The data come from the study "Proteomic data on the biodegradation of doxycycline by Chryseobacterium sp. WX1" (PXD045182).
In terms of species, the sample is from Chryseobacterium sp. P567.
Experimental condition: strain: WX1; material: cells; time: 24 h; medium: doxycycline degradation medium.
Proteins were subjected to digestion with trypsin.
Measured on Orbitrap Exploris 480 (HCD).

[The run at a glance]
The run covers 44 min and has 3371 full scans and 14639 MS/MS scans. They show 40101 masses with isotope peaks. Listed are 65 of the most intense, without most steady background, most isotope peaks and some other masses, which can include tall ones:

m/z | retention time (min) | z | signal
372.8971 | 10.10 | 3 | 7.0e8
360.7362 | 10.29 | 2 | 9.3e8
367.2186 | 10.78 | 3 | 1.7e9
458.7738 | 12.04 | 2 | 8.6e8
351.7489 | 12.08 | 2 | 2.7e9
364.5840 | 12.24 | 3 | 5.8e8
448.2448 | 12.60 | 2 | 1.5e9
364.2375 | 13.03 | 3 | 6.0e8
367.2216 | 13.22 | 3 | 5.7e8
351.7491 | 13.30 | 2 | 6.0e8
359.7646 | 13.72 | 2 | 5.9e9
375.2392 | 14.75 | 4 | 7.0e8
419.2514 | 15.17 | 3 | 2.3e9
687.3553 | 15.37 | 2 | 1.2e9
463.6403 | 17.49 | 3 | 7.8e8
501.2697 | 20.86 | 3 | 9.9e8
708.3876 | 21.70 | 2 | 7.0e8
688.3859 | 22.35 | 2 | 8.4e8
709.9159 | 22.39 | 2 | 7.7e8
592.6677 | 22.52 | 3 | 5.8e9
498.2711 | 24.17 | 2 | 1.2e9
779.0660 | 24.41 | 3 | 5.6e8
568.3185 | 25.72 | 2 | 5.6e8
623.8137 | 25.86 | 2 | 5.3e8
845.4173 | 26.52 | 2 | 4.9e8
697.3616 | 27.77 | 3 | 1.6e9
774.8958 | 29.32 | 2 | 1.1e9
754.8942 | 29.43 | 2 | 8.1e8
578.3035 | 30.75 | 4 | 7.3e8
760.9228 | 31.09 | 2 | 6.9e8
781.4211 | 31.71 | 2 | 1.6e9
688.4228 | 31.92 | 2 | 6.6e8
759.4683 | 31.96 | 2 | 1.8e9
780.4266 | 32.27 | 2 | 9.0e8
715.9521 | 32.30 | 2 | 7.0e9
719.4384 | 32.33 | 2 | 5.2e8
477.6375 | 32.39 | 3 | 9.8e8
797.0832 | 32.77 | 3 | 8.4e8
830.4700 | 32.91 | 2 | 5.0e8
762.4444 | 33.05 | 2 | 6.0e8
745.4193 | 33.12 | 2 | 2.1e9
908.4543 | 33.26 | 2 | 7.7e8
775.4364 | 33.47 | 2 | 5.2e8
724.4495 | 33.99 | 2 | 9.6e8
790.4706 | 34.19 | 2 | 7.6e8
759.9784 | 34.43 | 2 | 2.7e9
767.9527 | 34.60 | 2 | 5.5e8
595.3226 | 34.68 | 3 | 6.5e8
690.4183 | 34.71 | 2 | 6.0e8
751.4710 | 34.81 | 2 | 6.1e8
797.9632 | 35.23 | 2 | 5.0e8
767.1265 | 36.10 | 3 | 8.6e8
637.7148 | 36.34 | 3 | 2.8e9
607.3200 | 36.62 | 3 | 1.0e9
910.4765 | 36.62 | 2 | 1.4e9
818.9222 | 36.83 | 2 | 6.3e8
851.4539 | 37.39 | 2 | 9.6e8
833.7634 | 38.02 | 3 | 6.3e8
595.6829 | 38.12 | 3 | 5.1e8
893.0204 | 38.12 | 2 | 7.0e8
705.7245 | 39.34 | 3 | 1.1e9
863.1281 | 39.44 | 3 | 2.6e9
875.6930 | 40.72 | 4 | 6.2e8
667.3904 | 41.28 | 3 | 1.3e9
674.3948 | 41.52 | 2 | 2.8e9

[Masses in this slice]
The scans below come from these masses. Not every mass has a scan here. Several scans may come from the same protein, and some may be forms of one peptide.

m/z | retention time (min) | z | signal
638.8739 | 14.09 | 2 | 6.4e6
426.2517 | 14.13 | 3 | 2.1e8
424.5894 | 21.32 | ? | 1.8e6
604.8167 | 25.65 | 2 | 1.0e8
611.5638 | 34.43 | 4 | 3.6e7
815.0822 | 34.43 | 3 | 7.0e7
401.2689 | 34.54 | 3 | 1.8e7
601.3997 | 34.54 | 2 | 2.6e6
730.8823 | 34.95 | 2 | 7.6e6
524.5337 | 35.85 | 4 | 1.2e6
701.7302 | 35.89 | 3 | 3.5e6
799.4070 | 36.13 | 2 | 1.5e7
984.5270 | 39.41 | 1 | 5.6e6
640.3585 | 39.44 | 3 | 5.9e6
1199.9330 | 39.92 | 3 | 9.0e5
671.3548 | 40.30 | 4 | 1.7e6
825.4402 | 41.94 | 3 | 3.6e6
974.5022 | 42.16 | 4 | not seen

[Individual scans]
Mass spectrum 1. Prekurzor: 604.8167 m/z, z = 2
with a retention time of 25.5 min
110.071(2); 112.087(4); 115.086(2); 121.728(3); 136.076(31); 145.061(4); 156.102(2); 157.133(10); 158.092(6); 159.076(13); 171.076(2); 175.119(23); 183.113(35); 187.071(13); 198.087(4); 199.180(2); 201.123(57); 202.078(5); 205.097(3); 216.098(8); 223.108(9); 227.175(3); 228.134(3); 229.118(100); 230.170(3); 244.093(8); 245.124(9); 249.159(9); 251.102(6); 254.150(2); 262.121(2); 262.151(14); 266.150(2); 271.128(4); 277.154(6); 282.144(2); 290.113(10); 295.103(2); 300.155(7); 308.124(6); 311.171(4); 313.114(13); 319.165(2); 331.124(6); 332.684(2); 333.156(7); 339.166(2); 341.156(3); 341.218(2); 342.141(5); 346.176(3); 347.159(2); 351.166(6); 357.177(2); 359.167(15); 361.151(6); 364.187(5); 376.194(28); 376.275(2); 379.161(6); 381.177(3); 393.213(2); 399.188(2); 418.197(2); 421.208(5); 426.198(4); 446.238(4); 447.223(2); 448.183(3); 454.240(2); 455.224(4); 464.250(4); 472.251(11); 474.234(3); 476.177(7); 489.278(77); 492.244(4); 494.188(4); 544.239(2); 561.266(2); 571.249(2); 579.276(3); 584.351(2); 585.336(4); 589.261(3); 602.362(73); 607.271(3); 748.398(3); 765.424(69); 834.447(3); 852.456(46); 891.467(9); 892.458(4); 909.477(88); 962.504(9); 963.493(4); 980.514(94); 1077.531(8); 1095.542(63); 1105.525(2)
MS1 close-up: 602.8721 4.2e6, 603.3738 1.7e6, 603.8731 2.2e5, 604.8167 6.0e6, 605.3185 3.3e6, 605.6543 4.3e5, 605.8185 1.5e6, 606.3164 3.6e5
Matched peaks: 229.118: b2; 980.514: y9; 909.477: y8; 489.278: y4; 602.362: y5; 765.424: y6; 1095.542: y10; 201.123: a2; 852.456: y7; 136.076: imm Y; 376.194: y3; 175.119: y1; 359.167: y3-NH3; 262.151: y2; 187.071: internal-DA; 159.076: internal-DA-CO; 472.251: y4-NH3; 290.113: internal-GSY-H2O; 223.108: internal-SY-CO; 245.124: y2-NH3; 962.504: y9-H2O; 891.467: y8-H2O; 249.159: internal-YI-CO; 244.093: internal-DAG; 1077.531: y10-H2O; 216.098: internal-AGS; 300.155: b3; 251.102: internal-SY; 158.092: y1-NH3; 331.124: internal-DAGS; 277.154: internal-YI; 308.124: internal-GSY; 379.161: internal-AGSY; 421.208: internal-GSYI; 364.187: internal-SYI; 963.493: y9-NH3; 585.336: y5-NH3; 198.087: internal-AGS-H2O; 145.061: internal-GS; 892.458: y8-NH3; 426.198: b5-H2O; 112.087: imm R-NH3; 446.238: y8-H2O 2+; 589.261: b6-H2O; 748.398: y6-NH3; 228.134: internal-LN; 607.271: b6; 227.175: internal-IL; 834.447: y7-H2O; 346.176: internal-SYI-H2O; 579.276: a6; 282.144: b3-H2O; 199.180: internal-IL-CO; 341.218: internal-ILN; 357.177: b4; 339.166: b4-H2O; 584.351: y5-H2O
Proposed sequence: LDAGSYILNSR
Conf.: 99%

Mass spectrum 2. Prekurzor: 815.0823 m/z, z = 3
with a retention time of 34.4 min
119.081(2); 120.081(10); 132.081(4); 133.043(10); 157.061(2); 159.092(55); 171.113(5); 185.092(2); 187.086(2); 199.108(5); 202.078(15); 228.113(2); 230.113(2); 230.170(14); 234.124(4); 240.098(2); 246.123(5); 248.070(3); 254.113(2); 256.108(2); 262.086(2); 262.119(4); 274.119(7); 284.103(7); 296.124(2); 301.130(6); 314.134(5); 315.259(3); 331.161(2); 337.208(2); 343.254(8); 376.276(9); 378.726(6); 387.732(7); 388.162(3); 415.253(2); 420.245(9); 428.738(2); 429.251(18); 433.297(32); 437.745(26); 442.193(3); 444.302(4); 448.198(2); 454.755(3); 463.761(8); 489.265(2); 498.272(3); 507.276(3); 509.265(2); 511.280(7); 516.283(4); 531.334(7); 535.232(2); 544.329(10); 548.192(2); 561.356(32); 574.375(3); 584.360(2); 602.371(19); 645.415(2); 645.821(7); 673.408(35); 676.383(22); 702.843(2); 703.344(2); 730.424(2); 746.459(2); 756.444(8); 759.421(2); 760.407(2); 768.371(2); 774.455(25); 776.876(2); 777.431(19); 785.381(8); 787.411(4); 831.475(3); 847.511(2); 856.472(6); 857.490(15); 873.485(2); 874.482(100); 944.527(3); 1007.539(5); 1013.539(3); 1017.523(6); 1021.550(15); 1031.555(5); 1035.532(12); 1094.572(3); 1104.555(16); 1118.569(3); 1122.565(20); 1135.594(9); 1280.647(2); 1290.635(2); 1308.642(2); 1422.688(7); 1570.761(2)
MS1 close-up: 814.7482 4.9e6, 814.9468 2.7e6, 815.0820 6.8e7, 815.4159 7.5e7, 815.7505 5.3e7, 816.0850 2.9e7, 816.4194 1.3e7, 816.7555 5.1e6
Matched peaks: 874.482: y6; 159.092: imm W; 673.408: b5; 561.356: y3; 433.297: y2; 437.745: y6 2+; 774.455: b6; 676.383: y4; 1122.565: b9; 777.431: y5; 602.371: b4; 1104.555: b9-H2O; 1021.550: y7; 857.490: b7-H2O; 230.170: intact tag; 1035.532: b8; 133.043: imm C(cam); 544.329: y3-NH3; 120.081: imm F; 1135.594: y8; 376.276: y1; 756.444: b6-H2O; 343.254: b1; 531.334: b3; 1422.688: b11; 511.280: y7 2+; 274.119: internal-SW; 856.472: y6-H2O; 301.130: internal-WN; 1017.523: b8-H2O; 199.108: internal-PT; 171.113: internal-PT-CO; 246.123: internal-SW-CO; 1007.539: a8; 314.134: internal-PTD; 444.302: b2; 234.124: internal-NF-CO; 262.119: internal-NF; 388.162: internal-SWN; 1094.572: a9; 248.070: internal-C[Carbamidomethyl]S; 1118.569: y8-NH3; 442.193: internal-PTDQ; 315.259: a1; 574.375: a4; 1308.642: b10; 1280.647: a10; 759.421: y5-H2O; 448.198: internal-WNF; 230.113: internal-SAA; 645.415: a5; 428.738: y6-H2O 2+; 548.192: internal-C[Carbamidomethyl]SWN; 262.086: internal-TC[Carbamidomethyl]; 1290.635: b10-H2O; 746.459: a6; 331.161: internal-TSAA; 584.360: b4-H2O; 535.232: internal-SWNF; 256.108: internal-SW-H2O; 296.124: internal-PTD-H2O; 760.407: y5-NH3
Proposed sequence: [TMT6plex]-ITSAATTC[Carbamidomethyl]SWNFPTDQGK[TMT6plex]
Conf.: 99%

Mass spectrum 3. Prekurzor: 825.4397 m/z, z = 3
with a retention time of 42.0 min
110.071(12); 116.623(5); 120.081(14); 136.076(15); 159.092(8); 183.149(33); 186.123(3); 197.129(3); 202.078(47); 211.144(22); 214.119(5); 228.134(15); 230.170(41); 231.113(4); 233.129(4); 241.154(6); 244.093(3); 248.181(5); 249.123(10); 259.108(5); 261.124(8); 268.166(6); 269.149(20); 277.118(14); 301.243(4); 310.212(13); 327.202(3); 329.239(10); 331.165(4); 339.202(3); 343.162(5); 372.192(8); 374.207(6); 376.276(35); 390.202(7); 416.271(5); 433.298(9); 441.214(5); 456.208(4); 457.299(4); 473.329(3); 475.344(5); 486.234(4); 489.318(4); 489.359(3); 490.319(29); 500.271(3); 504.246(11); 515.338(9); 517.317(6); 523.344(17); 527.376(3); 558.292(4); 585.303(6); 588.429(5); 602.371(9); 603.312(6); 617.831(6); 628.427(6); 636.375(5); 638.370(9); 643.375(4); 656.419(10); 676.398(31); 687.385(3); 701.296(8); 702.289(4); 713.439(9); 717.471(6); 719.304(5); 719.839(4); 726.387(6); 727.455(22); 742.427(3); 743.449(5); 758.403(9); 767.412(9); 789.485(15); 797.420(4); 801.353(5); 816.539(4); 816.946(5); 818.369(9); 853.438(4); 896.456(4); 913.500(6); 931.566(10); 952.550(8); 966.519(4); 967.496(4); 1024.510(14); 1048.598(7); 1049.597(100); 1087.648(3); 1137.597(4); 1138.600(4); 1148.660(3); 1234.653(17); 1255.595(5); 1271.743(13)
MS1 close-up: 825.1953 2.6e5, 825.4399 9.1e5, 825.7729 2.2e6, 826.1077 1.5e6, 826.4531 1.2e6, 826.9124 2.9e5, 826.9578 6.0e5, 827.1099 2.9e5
Matched peaks: 230.170: intact tag; 376.276: y1; 523.344: y2; 1234.653: y9; 120.081: imm F; 1024.510: y7; 504.246: y7-NH3 2+; 818.369: b8; 767.412: y4; 638.370: y3; 701.296: b7-H2O; 617.831: y9 2+; 719.304: b7; 896.456: y5; 967.496: y6; 1138.600: y8 13C; 1137.597: y8
Proposed sequence: EM[Oxidation]LGSNAVPIVLPIGAEEDFK[TMT6plex]
Conf.: 99%

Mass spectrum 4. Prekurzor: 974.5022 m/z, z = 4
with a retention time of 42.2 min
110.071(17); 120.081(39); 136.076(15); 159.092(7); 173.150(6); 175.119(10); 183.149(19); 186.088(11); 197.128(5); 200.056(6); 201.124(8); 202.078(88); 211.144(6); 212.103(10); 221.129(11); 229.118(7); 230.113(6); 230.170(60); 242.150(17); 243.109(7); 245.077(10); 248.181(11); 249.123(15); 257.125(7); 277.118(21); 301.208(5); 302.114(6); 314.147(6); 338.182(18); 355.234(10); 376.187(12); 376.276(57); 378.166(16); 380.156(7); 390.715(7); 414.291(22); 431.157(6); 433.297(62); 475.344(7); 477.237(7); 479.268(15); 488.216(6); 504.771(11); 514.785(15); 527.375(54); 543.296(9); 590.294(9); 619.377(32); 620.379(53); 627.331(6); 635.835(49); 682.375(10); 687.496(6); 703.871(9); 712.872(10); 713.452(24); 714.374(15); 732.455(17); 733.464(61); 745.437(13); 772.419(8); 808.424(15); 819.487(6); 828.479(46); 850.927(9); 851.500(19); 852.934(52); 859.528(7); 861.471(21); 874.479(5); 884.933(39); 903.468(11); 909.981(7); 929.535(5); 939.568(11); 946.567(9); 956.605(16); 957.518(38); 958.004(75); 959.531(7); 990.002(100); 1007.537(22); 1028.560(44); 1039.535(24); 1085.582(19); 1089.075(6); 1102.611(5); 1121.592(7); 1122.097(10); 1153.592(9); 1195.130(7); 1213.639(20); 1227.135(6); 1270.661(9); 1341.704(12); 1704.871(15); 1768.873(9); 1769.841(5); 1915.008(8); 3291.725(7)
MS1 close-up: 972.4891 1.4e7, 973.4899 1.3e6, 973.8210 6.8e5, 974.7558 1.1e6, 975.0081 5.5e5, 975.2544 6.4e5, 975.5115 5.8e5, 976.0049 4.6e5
Matched peaks: 990.002: y14 2+; 958.004: y14-CH4SO 2+; 230.170: intact tag; 527.375: b3; 852.934: y12-CH4SO 2+; 828.479: b5; 1028.560: b7; 120.081: imm F; 884.933: y12 2+; 957.518: b6; 1039.535: y15 2+; 713.452: b4; 1007.537: y15-CH4SO 2+; 414.291: b2; 1213.639: b9; 1085.582: b8; 338.182: y2; 378.166: internal-TFE; 808.424: y6; 714.374: y9 2+; 1704.871: y12-CH4SO; 136.076: imm Y; 376.187: internal-FEV; 1341.704: b11; 175.119: y1; 682.375: y9-CH4SO 2+; 212.103: internal-GAT-H2O; 1122.097: y17-CH4SO 2+ 13C; 1153.592: y17 2+; 590.294: y12 3+; 1270.661: b10; 1768.873: y12; 1915.008: y14-CH4SO; 257.125: internal-AGQ; 159.092: imm W; 1195.130: y18-CH4SO 2+; 477.237: internal-TFEV; 243.109: internal-GQG; 1121.592: y17-CH4SO 2+; 230.113: internal-GAT; 431.157: internal-WDE; 1089.075: y16 2+; 1227.135: y18 2+; 314.147: internal-AGQG; 301.208: b1
Proposed sequence: [TMT6plex]-AIIWDEAGQGATFEVVPIPEDM[Oxidation]K[TMT6plex]DEVLEYR
Conf.: 99%

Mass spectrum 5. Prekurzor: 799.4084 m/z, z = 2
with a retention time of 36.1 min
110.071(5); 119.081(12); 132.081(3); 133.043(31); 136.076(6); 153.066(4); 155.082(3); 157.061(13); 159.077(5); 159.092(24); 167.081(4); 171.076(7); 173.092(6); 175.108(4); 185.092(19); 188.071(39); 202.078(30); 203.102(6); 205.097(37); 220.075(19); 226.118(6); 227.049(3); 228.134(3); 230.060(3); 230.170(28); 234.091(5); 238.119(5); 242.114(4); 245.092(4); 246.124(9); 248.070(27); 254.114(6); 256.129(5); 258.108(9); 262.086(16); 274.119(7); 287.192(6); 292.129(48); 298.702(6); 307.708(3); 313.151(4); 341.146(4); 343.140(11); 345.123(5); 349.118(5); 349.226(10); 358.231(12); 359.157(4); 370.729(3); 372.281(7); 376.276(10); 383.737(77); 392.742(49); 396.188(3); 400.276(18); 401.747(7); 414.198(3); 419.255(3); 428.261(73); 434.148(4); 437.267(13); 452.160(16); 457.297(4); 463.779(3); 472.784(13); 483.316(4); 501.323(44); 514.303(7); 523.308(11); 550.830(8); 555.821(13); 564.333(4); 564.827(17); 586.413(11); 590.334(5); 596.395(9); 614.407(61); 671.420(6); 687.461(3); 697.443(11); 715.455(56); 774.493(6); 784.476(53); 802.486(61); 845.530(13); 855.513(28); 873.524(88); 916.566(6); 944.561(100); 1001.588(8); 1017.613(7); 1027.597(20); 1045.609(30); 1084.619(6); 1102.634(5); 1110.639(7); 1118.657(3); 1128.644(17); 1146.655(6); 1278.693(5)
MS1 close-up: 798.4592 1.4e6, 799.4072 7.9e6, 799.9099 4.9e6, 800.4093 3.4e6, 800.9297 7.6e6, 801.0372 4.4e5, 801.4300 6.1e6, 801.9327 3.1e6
Matched peaks: 944.561: b8; 873.524: b7; 802.486: b6; 614.407: b4; 715.455: b5; 784.476: b6-H2O; 292.129: y2; 501.323: b3; 205.097: y1; 133.043: imm C(cam); 1045.609: b9; 855.513: b7-H2O; 230.170: intact tag; 248.070: internal-C[Carbamidomethyl]S; 159.092: imm W; 1027.597: b9-H2O; 185.092: internal-TT-H2O; 220.075: internal-C[Carbamidomethyl]S-CO; 400.276: b2; 1128.644: b10-H2O; 452.160: y3; 262.086: internal-TC[Carbamidomethyl]; 845.530: a7; 586.413: a4; 697.443: b5-H2O; 596.395: b4-H2O; 1017.613: a9; 274.119: y2-H2O; 372.281: a2; 1146.655: b10; 203.102: internal-TT; 916.566: a8; 774.493: a6; 173.092: internal-AT; 287.192: b1; 349.118: internal-TC[Carbamidomethyl]S; 159.077: internal-SA; 234.091: internal-TC[Carbamidomethyl]-CO; 483.316: b3-H2O; 434.148: y3-H2O; 175.108: internal-TT-CO; 687.461: a5; 155.082: internal-AT-H2O; 230.060: internal-C[Carbamidomethyl]S-H2O; 1118.657: a10
Proposed sequence: [TMT6plex]-GITITSAATTC[Carbamidomethyl]SW
Conf.: 99%

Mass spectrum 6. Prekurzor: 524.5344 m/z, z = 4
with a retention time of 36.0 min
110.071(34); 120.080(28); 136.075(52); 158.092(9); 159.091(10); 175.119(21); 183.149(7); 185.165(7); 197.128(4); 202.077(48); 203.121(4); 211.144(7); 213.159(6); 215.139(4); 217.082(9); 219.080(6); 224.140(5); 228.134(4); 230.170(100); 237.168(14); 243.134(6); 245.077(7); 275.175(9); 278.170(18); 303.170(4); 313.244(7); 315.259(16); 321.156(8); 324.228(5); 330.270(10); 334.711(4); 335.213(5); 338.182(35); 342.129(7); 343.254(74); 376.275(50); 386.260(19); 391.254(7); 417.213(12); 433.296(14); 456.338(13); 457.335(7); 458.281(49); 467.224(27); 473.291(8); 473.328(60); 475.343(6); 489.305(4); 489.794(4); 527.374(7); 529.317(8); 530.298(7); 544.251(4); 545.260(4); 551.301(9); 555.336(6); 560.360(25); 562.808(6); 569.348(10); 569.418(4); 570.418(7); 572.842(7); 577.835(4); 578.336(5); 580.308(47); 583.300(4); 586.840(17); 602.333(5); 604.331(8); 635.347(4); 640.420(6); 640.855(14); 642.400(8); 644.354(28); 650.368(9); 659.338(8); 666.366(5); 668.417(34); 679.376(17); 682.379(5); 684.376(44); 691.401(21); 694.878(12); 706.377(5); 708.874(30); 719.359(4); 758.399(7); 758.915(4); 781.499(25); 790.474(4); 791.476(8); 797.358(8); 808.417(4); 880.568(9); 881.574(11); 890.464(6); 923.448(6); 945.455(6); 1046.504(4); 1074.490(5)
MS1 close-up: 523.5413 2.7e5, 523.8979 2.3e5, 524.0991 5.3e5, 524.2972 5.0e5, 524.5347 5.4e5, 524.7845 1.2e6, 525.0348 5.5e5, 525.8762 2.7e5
Against scan 4, this peptide measures about 1799.87 Da lighter. The peaks in common include that scan's y1, y2 and y6.
Matched peaks: 230.170: intact tag; 343.254: b1; 136.075: imm Y; 580.308: y4; 684.376: b4; 338.182: y2; 708.874: b8 2+; 644.354: b7 2+; 467.224: y3; 175.119: y1; 586.840: b6 2+; 679.376: y5; 315.259: a1; 640.855: y8 2+; 569.348: b3; 158.092: y1-NH3; 321.156: y2-NH3; 604.331: internal-DMK[TMT6plex]; 342.129: internal-PED; 945.455: internal-PEDMK[TMT6plex]D; 923.448: y7; 602.333: internal-K[TMT6plex]DE; 666.366: b4-H2O; 706.377: y9 2+; 578.336: b6-H2O 2+ 13C; 577.835: b6-H2O 2+; 719.359: internal-DMK[TMT6plex]D; 808.417: y6; 635.347: b7-H2O 2+
Proposed sequence: [TMT6plex]-IPEDMK[TMT6plex]DEVLEYR
Conf.: 99%

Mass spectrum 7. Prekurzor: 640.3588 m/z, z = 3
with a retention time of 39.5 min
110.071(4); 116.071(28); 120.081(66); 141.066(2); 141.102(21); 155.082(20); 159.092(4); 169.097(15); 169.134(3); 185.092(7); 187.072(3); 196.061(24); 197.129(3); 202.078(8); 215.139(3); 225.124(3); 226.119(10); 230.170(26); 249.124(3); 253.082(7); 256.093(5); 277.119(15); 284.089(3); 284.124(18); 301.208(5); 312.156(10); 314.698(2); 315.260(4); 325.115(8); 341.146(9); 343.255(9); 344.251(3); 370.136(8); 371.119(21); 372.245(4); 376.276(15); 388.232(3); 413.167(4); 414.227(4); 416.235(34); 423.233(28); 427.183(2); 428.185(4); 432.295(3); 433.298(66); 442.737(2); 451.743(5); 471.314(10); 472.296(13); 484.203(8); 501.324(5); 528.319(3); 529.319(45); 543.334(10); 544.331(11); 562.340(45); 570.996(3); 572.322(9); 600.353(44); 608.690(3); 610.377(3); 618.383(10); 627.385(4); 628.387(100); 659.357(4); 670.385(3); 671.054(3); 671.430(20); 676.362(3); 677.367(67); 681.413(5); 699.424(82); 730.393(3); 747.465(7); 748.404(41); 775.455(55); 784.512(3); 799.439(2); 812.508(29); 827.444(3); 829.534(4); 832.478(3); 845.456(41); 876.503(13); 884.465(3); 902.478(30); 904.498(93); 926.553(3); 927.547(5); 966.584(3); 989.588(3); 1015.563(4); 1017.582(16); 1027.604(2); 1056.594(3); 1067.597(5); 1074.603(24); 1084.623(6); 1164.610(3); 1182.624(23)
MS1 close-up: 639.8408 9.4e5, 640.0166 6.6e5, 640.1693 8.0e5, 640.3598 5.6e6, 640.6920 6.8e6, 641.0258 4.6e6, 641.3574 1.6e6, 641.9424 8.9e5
Matched peaks: 628.387: b4; 904.498: b6; 677.367: y4; 433.298: y2; 120.081: imm F; 775.455: b5; 562.340: y3; 529.319: b3; 845.456: y6; 748.404: y5; 416.235: b2; 902.478: y7; 423.233: y6 2+; 230.170: intact tag; 1074.603: b8; 141.102: internal-PA-CO; 155.082: internal-GP; 284.124: internal-PAD; 1017.582: b7; 169.097: internal-PA; 376.276: y1; 277.119: internal-FE; 876.503: a6; 544.331: y3-H2O; 226.119: internal-GPA; 341.146: internal-GPAD; 747.465: a5; 451.743: y7 2+; 501.324: a3; 301.208: b1; 1015.563: y8; 413.167: internal-PADE; 414.227: y6-H2O 2+; 659.357: y4-H2O; 730.393: y5-H2O; 610.377: b4-H2O; 989.588: a7; 249.124: internal-FE-CO; 1056.594: b8-H2O; 187.072: internal-AD; 884.465: y7-H2O; 827.444: y6-H2O; 442.737: y7-H2O 2+
Proposed sequence: [TMT6plex]-ADIVFEIGPADEGK[TMT6plex]
Conf.: 45%
Next best: [TMT6plex]-ADIVFELGPADEGK[TMT6plex] (45%)

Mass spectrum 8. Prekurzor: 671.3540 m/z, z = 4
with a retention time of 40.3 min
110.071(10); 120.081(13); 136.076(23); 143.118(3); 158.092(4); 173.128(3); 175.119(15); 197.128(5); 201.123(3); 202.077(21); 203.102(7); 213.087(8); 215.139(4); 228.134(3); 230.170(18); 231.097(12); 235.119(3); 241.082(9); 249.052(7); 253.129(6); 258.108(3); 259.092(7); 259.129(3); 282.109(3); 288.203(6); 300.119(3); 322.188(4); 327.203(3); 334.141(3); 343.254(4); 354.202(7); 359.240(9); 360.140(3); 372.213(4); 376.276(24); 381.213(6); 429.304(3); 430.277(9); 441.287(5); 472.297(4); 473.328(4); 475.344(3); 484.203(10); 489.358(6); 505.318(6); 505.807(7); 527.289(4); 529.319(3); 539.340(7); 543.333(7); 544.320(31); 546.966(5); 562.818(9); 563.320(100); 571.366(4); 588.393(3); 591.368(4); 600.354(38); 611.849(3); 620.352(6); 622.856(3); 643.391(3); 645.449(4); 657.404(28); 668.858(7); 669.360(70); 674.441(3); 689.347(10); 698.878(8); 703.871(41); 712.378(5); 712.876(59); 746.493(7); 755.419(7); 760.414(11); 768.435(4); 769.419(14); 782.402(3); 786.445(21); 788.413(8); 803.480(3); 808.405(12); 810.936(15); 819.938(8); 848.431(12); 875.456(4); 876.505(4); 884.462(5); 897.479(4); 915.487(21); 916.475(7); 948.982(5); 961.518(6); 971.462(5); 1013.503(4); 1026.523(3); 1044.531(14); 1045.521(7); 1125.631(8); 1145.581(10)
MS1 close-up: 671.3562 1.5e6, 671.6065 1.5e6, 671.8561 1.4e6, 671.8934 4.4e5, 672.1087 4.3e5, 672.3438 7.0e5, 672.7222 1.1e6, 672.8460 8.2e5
Matched peaks: 563.320: b5 2+; 669.360: b7 2+; 712.876: b8 2+; 703.871: b8-H2O 2+; 544.320: y5; 657.404: y6; 915.487: y8; 786.445: y7; 230.170: intact tag; 810.936: b10-H2O 2+; 175.119: y1; 1044.531: y9; 769.419: b9 2+; 120.081: imm F; 231.097: internal-TE; 760.414: b9-H2O 2+; 1145.581: y10; 359.240: y3; 430.277: y4; 241.082: internal-EE-H2O; 1125.631: b5; 213.087: internal-DP; 819.938: b10 2+; 505.807: b4 2+; 203.102: internal-TE-CO; 259.092: internal-EE; 288.203: y2; 884.462: b11 2+; 948.982: b12 2+; 441.287: b3 2+; 197.128: internal-IT-H2O; 527.289: y5-NH3; 158.092: y1-NH3; 215.139: internal-IT; 875.456: b11-H2O 2+; 897.479: y8-H2O; 768.435: y7-H2O; 1013.503: b13 2+; 228.134: internal-IN; 201.123: internal-SI; 173.128: internal-SI-CO; 360.140: internal-TEE; 611.849: b6 2+; 1026.523: y9-H2O; 282.109: internal-PDS-H2O; 300.119: internal-PDS
Proposed sequence: [TMT6plex]-K[TMT6plex]FFEDPDSITEEEINAALR
Conf.: 99%

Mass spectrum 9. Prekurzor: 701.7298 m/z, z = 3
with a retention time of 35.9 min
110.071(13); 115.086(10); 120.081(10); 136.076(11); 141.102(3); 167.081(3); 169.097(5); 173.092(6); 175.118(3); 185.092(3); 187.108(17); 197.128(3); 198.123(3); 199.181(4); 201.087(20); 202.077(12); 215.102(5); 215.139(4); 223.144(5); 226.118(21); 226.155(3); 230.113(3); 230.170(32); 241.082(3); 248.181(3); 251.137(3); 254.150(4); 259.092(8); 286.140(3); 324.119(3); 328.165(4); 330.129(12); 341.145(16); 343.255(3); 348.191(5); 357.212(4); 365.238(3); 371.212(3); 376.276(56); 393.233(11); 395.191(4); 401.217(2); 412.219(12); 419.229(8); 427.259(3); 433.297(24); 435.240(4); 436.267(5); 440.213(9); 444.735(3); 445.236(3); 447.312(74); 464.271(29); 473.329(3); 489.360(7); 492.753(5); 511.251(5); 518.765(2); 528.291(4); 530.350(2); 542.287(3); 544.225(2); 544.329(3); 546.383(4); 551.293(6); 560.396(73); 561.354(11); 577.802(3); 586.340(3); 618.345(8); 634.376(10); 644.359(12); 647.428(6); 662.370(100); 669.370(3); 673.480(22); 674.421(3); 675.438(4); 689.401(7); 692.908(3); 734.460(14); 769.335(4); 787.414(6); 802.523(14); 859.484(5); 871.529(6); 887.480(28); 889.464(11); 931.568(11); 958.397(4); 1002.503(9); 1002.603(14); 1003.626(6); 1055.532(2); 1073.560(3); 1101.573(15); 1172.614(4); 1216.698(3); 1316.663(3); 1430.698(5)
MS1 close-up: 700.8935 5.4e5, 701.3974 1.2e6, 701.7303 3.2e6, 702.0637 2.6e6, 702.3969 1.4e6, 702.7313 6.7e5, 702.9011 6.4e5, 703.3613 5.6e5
Matched peaks: 662.370: b4; 447.312: y2; 560.396: y3; 376.276: y1; 230.170: intact tag; 464.271: b2; 887.480: b6; 673.480: y4; 226.118: internal-PQ; 201.087: internal-AE; 187.108: internal-N[Deamidated]V-CO; 341.145: internal-PQN[Deamidated]; 1101.573: b8; 1002.603: y7; 802.523: y5; 644.359: b4-H2O; 330.129: internal-AEE; 931.568: y6; 393.233: b1; 136.076: imm Y; 634.376: a4; 440.213: internal-PQN[Deamidated]V; 1002.503: b7; 259.092: internal-EE; 173.092: internal-AE-CO; 169.097: internal-AP; 859.484: a6; 511.251: internal-PQN[Deamidated]VA; 215.102: internal-N[Deamidated]V; 1430.698: b11; 1172.614: b9; 286.140: internal-N[Deamidated]VA; 141.102: internal-AP-CO; 241.082: internal-EE-H2O; 198.123: internal-PQ-CO; 1216.698: y9; 365.238: a1
Proposed sequence: [TMT6plex]-YAPTPQN[Deamidated]VAEEIIAK[TMT6plex]
Conf.: 98%

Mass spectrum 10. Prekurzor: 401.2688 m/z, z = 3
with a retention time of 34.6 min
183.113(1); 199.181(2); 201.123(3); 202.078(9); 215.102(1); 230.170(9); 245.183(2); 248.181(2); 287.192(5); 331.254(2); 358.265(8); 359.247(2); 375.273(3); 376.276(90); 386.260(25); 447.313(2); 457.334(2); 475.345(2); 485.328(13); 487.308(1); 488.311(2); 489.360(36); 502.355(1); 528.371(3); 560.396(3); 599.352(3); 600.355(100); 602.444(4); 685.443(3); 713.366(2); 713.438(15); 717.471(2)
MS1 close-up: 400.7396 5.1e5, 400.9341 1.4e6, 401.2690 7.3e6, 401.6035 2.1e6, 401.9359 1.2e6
Matched peaks: 600.355: b4; 376.276: y1; 489.360: y2; 386.260: b2; 713.438: b5; 485.328: b3; 230.170: intact tag; 358.265: a2; 287.192: b1; 602.444: y3; 685.443: a5; 457.334: a3; 717.471: y4; 245.183: y2 2+; 359.247: y1-NH3; 215.102: internal-VD
Proposed sequence: [TMT6plex]-GVVDLIK[TMT6plex]
Conf.: 98%

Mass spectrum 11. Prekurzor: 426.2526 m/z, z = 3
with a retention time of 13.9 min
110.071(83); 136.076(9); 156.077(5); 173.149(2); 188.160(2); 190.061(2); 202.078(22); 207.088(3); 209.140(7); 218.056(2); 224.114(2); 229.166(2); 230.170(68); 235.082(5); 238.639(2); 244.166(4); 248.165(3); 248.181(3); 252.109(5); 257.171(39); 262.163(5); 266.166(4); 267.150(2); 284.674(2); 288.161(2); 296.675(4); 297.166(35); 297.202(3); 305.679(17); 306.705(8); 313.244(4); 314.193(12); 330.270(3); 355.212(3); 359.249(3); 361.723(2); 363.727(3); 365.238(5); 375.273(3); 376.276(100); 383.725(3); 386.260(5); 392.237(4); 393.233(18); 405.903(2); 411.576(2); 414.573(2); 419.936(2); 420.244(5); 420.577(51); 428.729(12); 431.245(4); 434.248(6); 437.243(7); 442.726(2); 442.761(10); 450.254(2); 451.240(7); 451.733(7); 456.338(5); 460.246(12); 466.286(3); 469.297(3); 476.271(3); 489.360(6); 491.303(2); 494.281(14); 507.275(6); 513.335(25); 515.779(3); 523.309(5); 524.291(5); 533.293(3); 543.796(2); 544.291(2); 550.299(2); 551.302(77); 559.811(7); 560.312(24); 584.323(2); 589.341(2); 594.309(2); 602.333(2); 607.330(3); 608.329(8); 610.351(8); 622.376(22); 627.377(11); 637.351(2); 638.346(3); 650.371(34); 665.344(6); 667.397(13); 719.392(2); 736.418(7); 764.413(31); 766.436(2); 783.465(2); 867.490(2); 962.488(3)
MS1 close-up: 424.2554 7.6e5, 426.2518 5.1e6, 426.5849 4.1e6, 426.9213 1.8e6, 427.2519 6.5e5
Matched peaks: 376.276: y1; 110.071: imm H; 551.302: b3; 230.170: intact tag; 420.577: precursor-NH3 3+; 257.171: y2 2+; 650.371: b4; 764.413: b5; 513.335: y2; 622.376: a4; 393.233: b1; 305.679: y3-NH3 2+; 494.281: b2; 314.193: y3 2+; 627.377: y3; 442.761: y6 2+; 136.076: imm Y; 610.351: y3-NH3; 736.418: a5; 451.240: b6 2+; 434.248: y6-NH3 2+; 365.238: a1; 420.244: precursor-H2O 3+; 252.109: internal-NH; 523.309: a3; 392.237: y5 2+; 533.293: b3-H2O; 383.725: y5-NH3 2+; 466.286: a2; 359.249: y1-NH3; 355.212: y4-NH3 2+; 476.271: b2-H2O; 363.727: y4 2+; 442.726: b6-NH3 2+; 783.465: y5; 867.490: y6-NH3; 224.114: internal-NH-CO; 766.436: y5-NH3
Proposed sequence: [TMT6plex]-YTGVNHK[TMT6plex]
Conf.: 99%

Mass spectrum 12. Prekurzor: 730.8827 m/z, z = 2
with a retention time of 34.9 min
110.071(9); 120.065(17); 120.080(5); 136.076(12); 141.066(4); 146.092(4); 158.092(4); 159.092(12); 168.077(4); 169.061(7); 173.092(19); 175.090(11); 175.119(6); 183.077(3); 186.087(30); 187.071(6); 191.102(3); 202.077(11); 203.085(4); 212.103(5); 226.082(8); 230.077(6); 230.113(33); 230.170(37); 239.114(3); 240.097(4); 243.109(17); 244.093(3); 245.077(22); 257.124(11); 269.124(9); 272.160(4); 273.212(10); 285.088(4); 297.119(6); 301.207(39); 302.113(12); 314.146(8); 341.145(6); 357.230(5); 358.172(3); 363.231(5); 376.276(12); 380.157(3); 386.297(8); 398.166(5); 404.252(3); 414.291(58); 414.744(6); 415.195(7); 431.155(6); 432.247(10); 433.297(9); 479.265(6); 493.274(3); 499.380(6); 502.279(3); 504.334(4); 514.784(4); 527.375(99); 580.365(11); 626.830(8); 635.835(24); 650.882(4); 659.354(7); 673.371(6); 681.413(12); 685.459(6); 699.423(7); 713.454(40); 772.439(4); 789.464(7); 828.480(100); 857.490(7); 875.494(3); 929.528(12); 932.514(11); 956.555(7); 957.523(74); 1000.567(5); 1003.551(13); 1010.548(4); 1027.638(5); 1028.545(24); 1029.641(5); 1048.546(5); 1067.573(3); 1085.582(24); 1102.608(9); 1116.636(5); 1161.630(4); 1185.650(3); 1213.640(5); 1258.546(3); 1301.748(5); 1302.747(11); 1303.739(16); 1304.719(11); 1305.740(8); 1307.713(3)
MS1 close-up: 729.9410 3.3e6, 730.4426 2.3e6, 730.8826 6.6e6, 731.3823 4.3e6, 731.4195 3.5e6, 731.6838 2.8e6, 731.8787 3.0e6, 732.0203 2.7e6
Compared with scan 4, this peptide measures about 2434.23 Da lighter. The peaks in common include that scan's b1, b2, b3, b4, b5, b6, b8 and b9.
Matched peaks: 828.480: b5; 527.375: b3; 957.523: b6; 414.291: b2; 713.454: b4; 301.207: b1; 230.170: intact tag; 230.113: y3-H2O; 186.087: internal-GQ; 1085.582: b8; 245.077: internal-DE; 173.092: y2-H2O; 120.065: y1; 243.109: internal-GQG; 929.528: a6; 159.092: imm W; 302.113: internal-WD; 257.124: internal-AGQ; 273.212: a1; 314.146: internal-AGQG; 386.297: a2; 415.195: y5-H2O; 499.380: a3; 431.155: internal-WDE; 685.459: a4; 1213.640: b9; 1010.548: b7-H2O; 158.092: internal-GQ-CO; 358.172: y4-H2O; 1067.573: b8-H2O; 191.102: y2; 1185.650: a9
Proposed sequence: [TMT6plex]-AIIWDEAGQGAT
Conf.: 99%

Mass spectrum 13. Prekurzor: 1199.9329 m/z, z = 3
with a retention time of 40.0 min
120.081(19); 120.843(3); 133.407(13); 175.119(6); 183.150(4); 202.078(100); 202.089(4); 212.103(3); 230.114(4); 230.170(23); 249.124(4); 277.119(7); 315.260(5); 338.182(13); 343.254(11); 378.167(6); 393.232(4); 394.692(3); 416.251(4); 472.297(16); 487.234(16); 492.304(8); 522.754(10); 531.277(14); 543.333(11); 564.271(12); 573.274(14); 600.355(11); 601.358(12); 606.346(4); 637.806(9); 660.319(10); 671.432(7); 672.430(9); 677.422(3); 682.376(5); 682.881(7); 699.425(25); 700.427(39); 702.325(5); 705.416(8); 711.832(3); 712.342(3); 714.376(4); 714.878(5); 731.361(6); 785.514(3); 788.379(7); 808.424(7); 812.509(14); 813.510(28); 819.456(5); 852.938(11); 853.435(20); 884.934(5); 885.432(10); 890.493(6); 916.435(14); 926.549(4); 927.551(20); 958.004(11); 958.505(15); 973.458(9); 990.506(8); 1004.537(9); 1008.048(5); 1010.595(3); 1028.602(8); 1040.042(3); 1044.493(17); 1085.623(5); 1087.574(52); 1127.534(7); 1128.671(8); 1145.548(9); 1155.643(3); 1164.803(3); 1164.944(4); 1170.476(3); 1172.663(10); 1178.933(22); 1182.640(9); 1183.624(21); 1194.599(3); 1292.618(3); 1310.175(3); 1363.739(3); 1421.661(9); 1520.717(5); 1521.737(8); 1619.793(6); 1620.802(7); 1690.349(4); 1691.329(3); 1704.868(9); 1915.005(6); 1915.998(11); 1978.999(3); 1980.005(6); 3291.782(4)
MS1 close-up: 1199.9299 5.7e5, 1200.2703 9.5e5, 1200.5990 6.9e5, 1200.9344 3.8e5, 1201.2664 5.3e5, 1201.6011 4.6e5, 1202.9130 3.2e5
Relative to scan 4, this peptide measures about 297.20 Da lighter. Recurring here: scan 4's y1, y2, y6, y9 2+ and y12 2+. Shifted by that mass: scan 4's b4 to 416.251 (b1 here), b5 to 531.277 (b2 here), b6 to 660.319 (b3 here), b7 to 731.361 (b4 here), b8 to 788.379 (b5 here).
Matched peaks: 230.170: intact tag; 853.435: y12-CH4SO 2+ 13C; 120.081: imm F; 1044.493: b8; 916.435: b6; 531.277: b2; 338.182: y2; 852.938: y12-CH4SO 2+; 1915.998: y14-CH4SO 13C; 660.319: b3; 885.432: y12 2+ 13C; 973.458: b7; 1145.548: b9; 1421.661: b11; 1704.868: y12-CH4SO; 808.424: y6; 1620.802: b13 13C; 682.881: y9-CH4SO 2+ 13C; 1127.534: b9-H2O; 788.379: b5; 731.361: b4; 1980.005: y14 13C; 175.119: y1; 1619.793: b13; 1915.005: y14-CH4SO; 1520.717: b12; 682.376: y9-CH4SO 2+; 714.878: y9 2+ 13C; 884.934: y12 2+; 416.251: b1; 714.376: y9 2+; 1978.999: y14; 1292.618: b10; 1363.739: y9-CH4SO
Proposed sequence: [TMT6plex]-WDEAGQGATFEVVPIPEDM[Oxidation]K[TMT6plex]DEVLEYR
Conf.: 99%

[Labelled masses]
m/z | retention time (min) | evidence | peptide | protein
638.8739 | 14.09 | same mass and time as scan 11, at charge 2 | [TMT6plex]-YTGVNHK[TMT6plex] | fusA
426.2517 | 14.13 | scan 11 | [TMT6plex]-YTGVNHK[TMT6plex] | fusA
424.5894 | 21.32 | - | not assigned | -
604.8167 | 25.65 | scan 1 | LDAGSYILNSR | fusA
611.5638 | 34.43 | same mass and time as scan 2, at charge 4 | [TMT6plex]-ITSAATTC[Carbamidomethyl]SWNFPTDQGK[TMT6plex] | fusA
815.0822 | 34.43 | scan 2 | [TMT6plex]-ITSAATTC[Carbamidomethyl]SWNFPTDQGK[TMT6plex] | fusA
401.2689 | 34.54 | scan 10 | [TMT6plex]-GVVDLIK[TMT6plex] | fusA
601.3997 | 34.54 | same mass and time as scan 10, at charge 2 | [TMT6plex]-GVVDLIK[TMT6plex] | fusA
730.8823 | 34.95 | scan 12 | [TMT6plex]-AIIWDEAGQGAT | fusA
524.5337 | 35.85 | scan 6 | [TMT6plex]-IPEDMK[TMT6plex]DEVLEYR | fusA
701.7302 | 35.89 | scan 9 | [TMT6plex]-YAPTPQN[Deamidated]VAEEIIAK[TMT6plex] | a variant or close relative of fusA
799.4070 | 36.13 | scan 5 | [TMT6plex]-GITITSAATTC[Carbamidomethyl]SW | fusA
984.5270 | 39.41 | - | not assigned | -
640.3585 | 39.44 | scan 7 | [TMT6plex]-ADIVFEIGPADEGK[TMT6plex] (I or L uncertain) | fusA
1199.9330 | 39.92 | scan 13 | [TMT6plex]-WDEAGQGATFEVVPIPEDM[Oxidation]K[TMT6plex]DEVLEYR | fusA
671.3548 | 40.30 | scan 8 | [TMT6plex]-K[TMT6plex]FFEDPDSITEEEINAALR | fusA
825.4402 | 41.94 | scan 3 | EM[Oxidation]LGSNAVPIVLPIGAEEDFK[TMT6plex] | fusA
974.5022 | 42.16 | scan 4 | [TMT6plex]-AIIWDEAGQGATFEVVPIPEDM[Oxidation]K[TMT6plex]DEVLEYR | fusA

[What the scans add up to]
- Scans 1, 2, 3, 4, 5, 6, 7, 8, 9, 10, 11, 12 and 13: 13 peptides of Elongation factor G (fusA, A0A411DNN3, Chryseobacterium indologenes) or of its close relatives.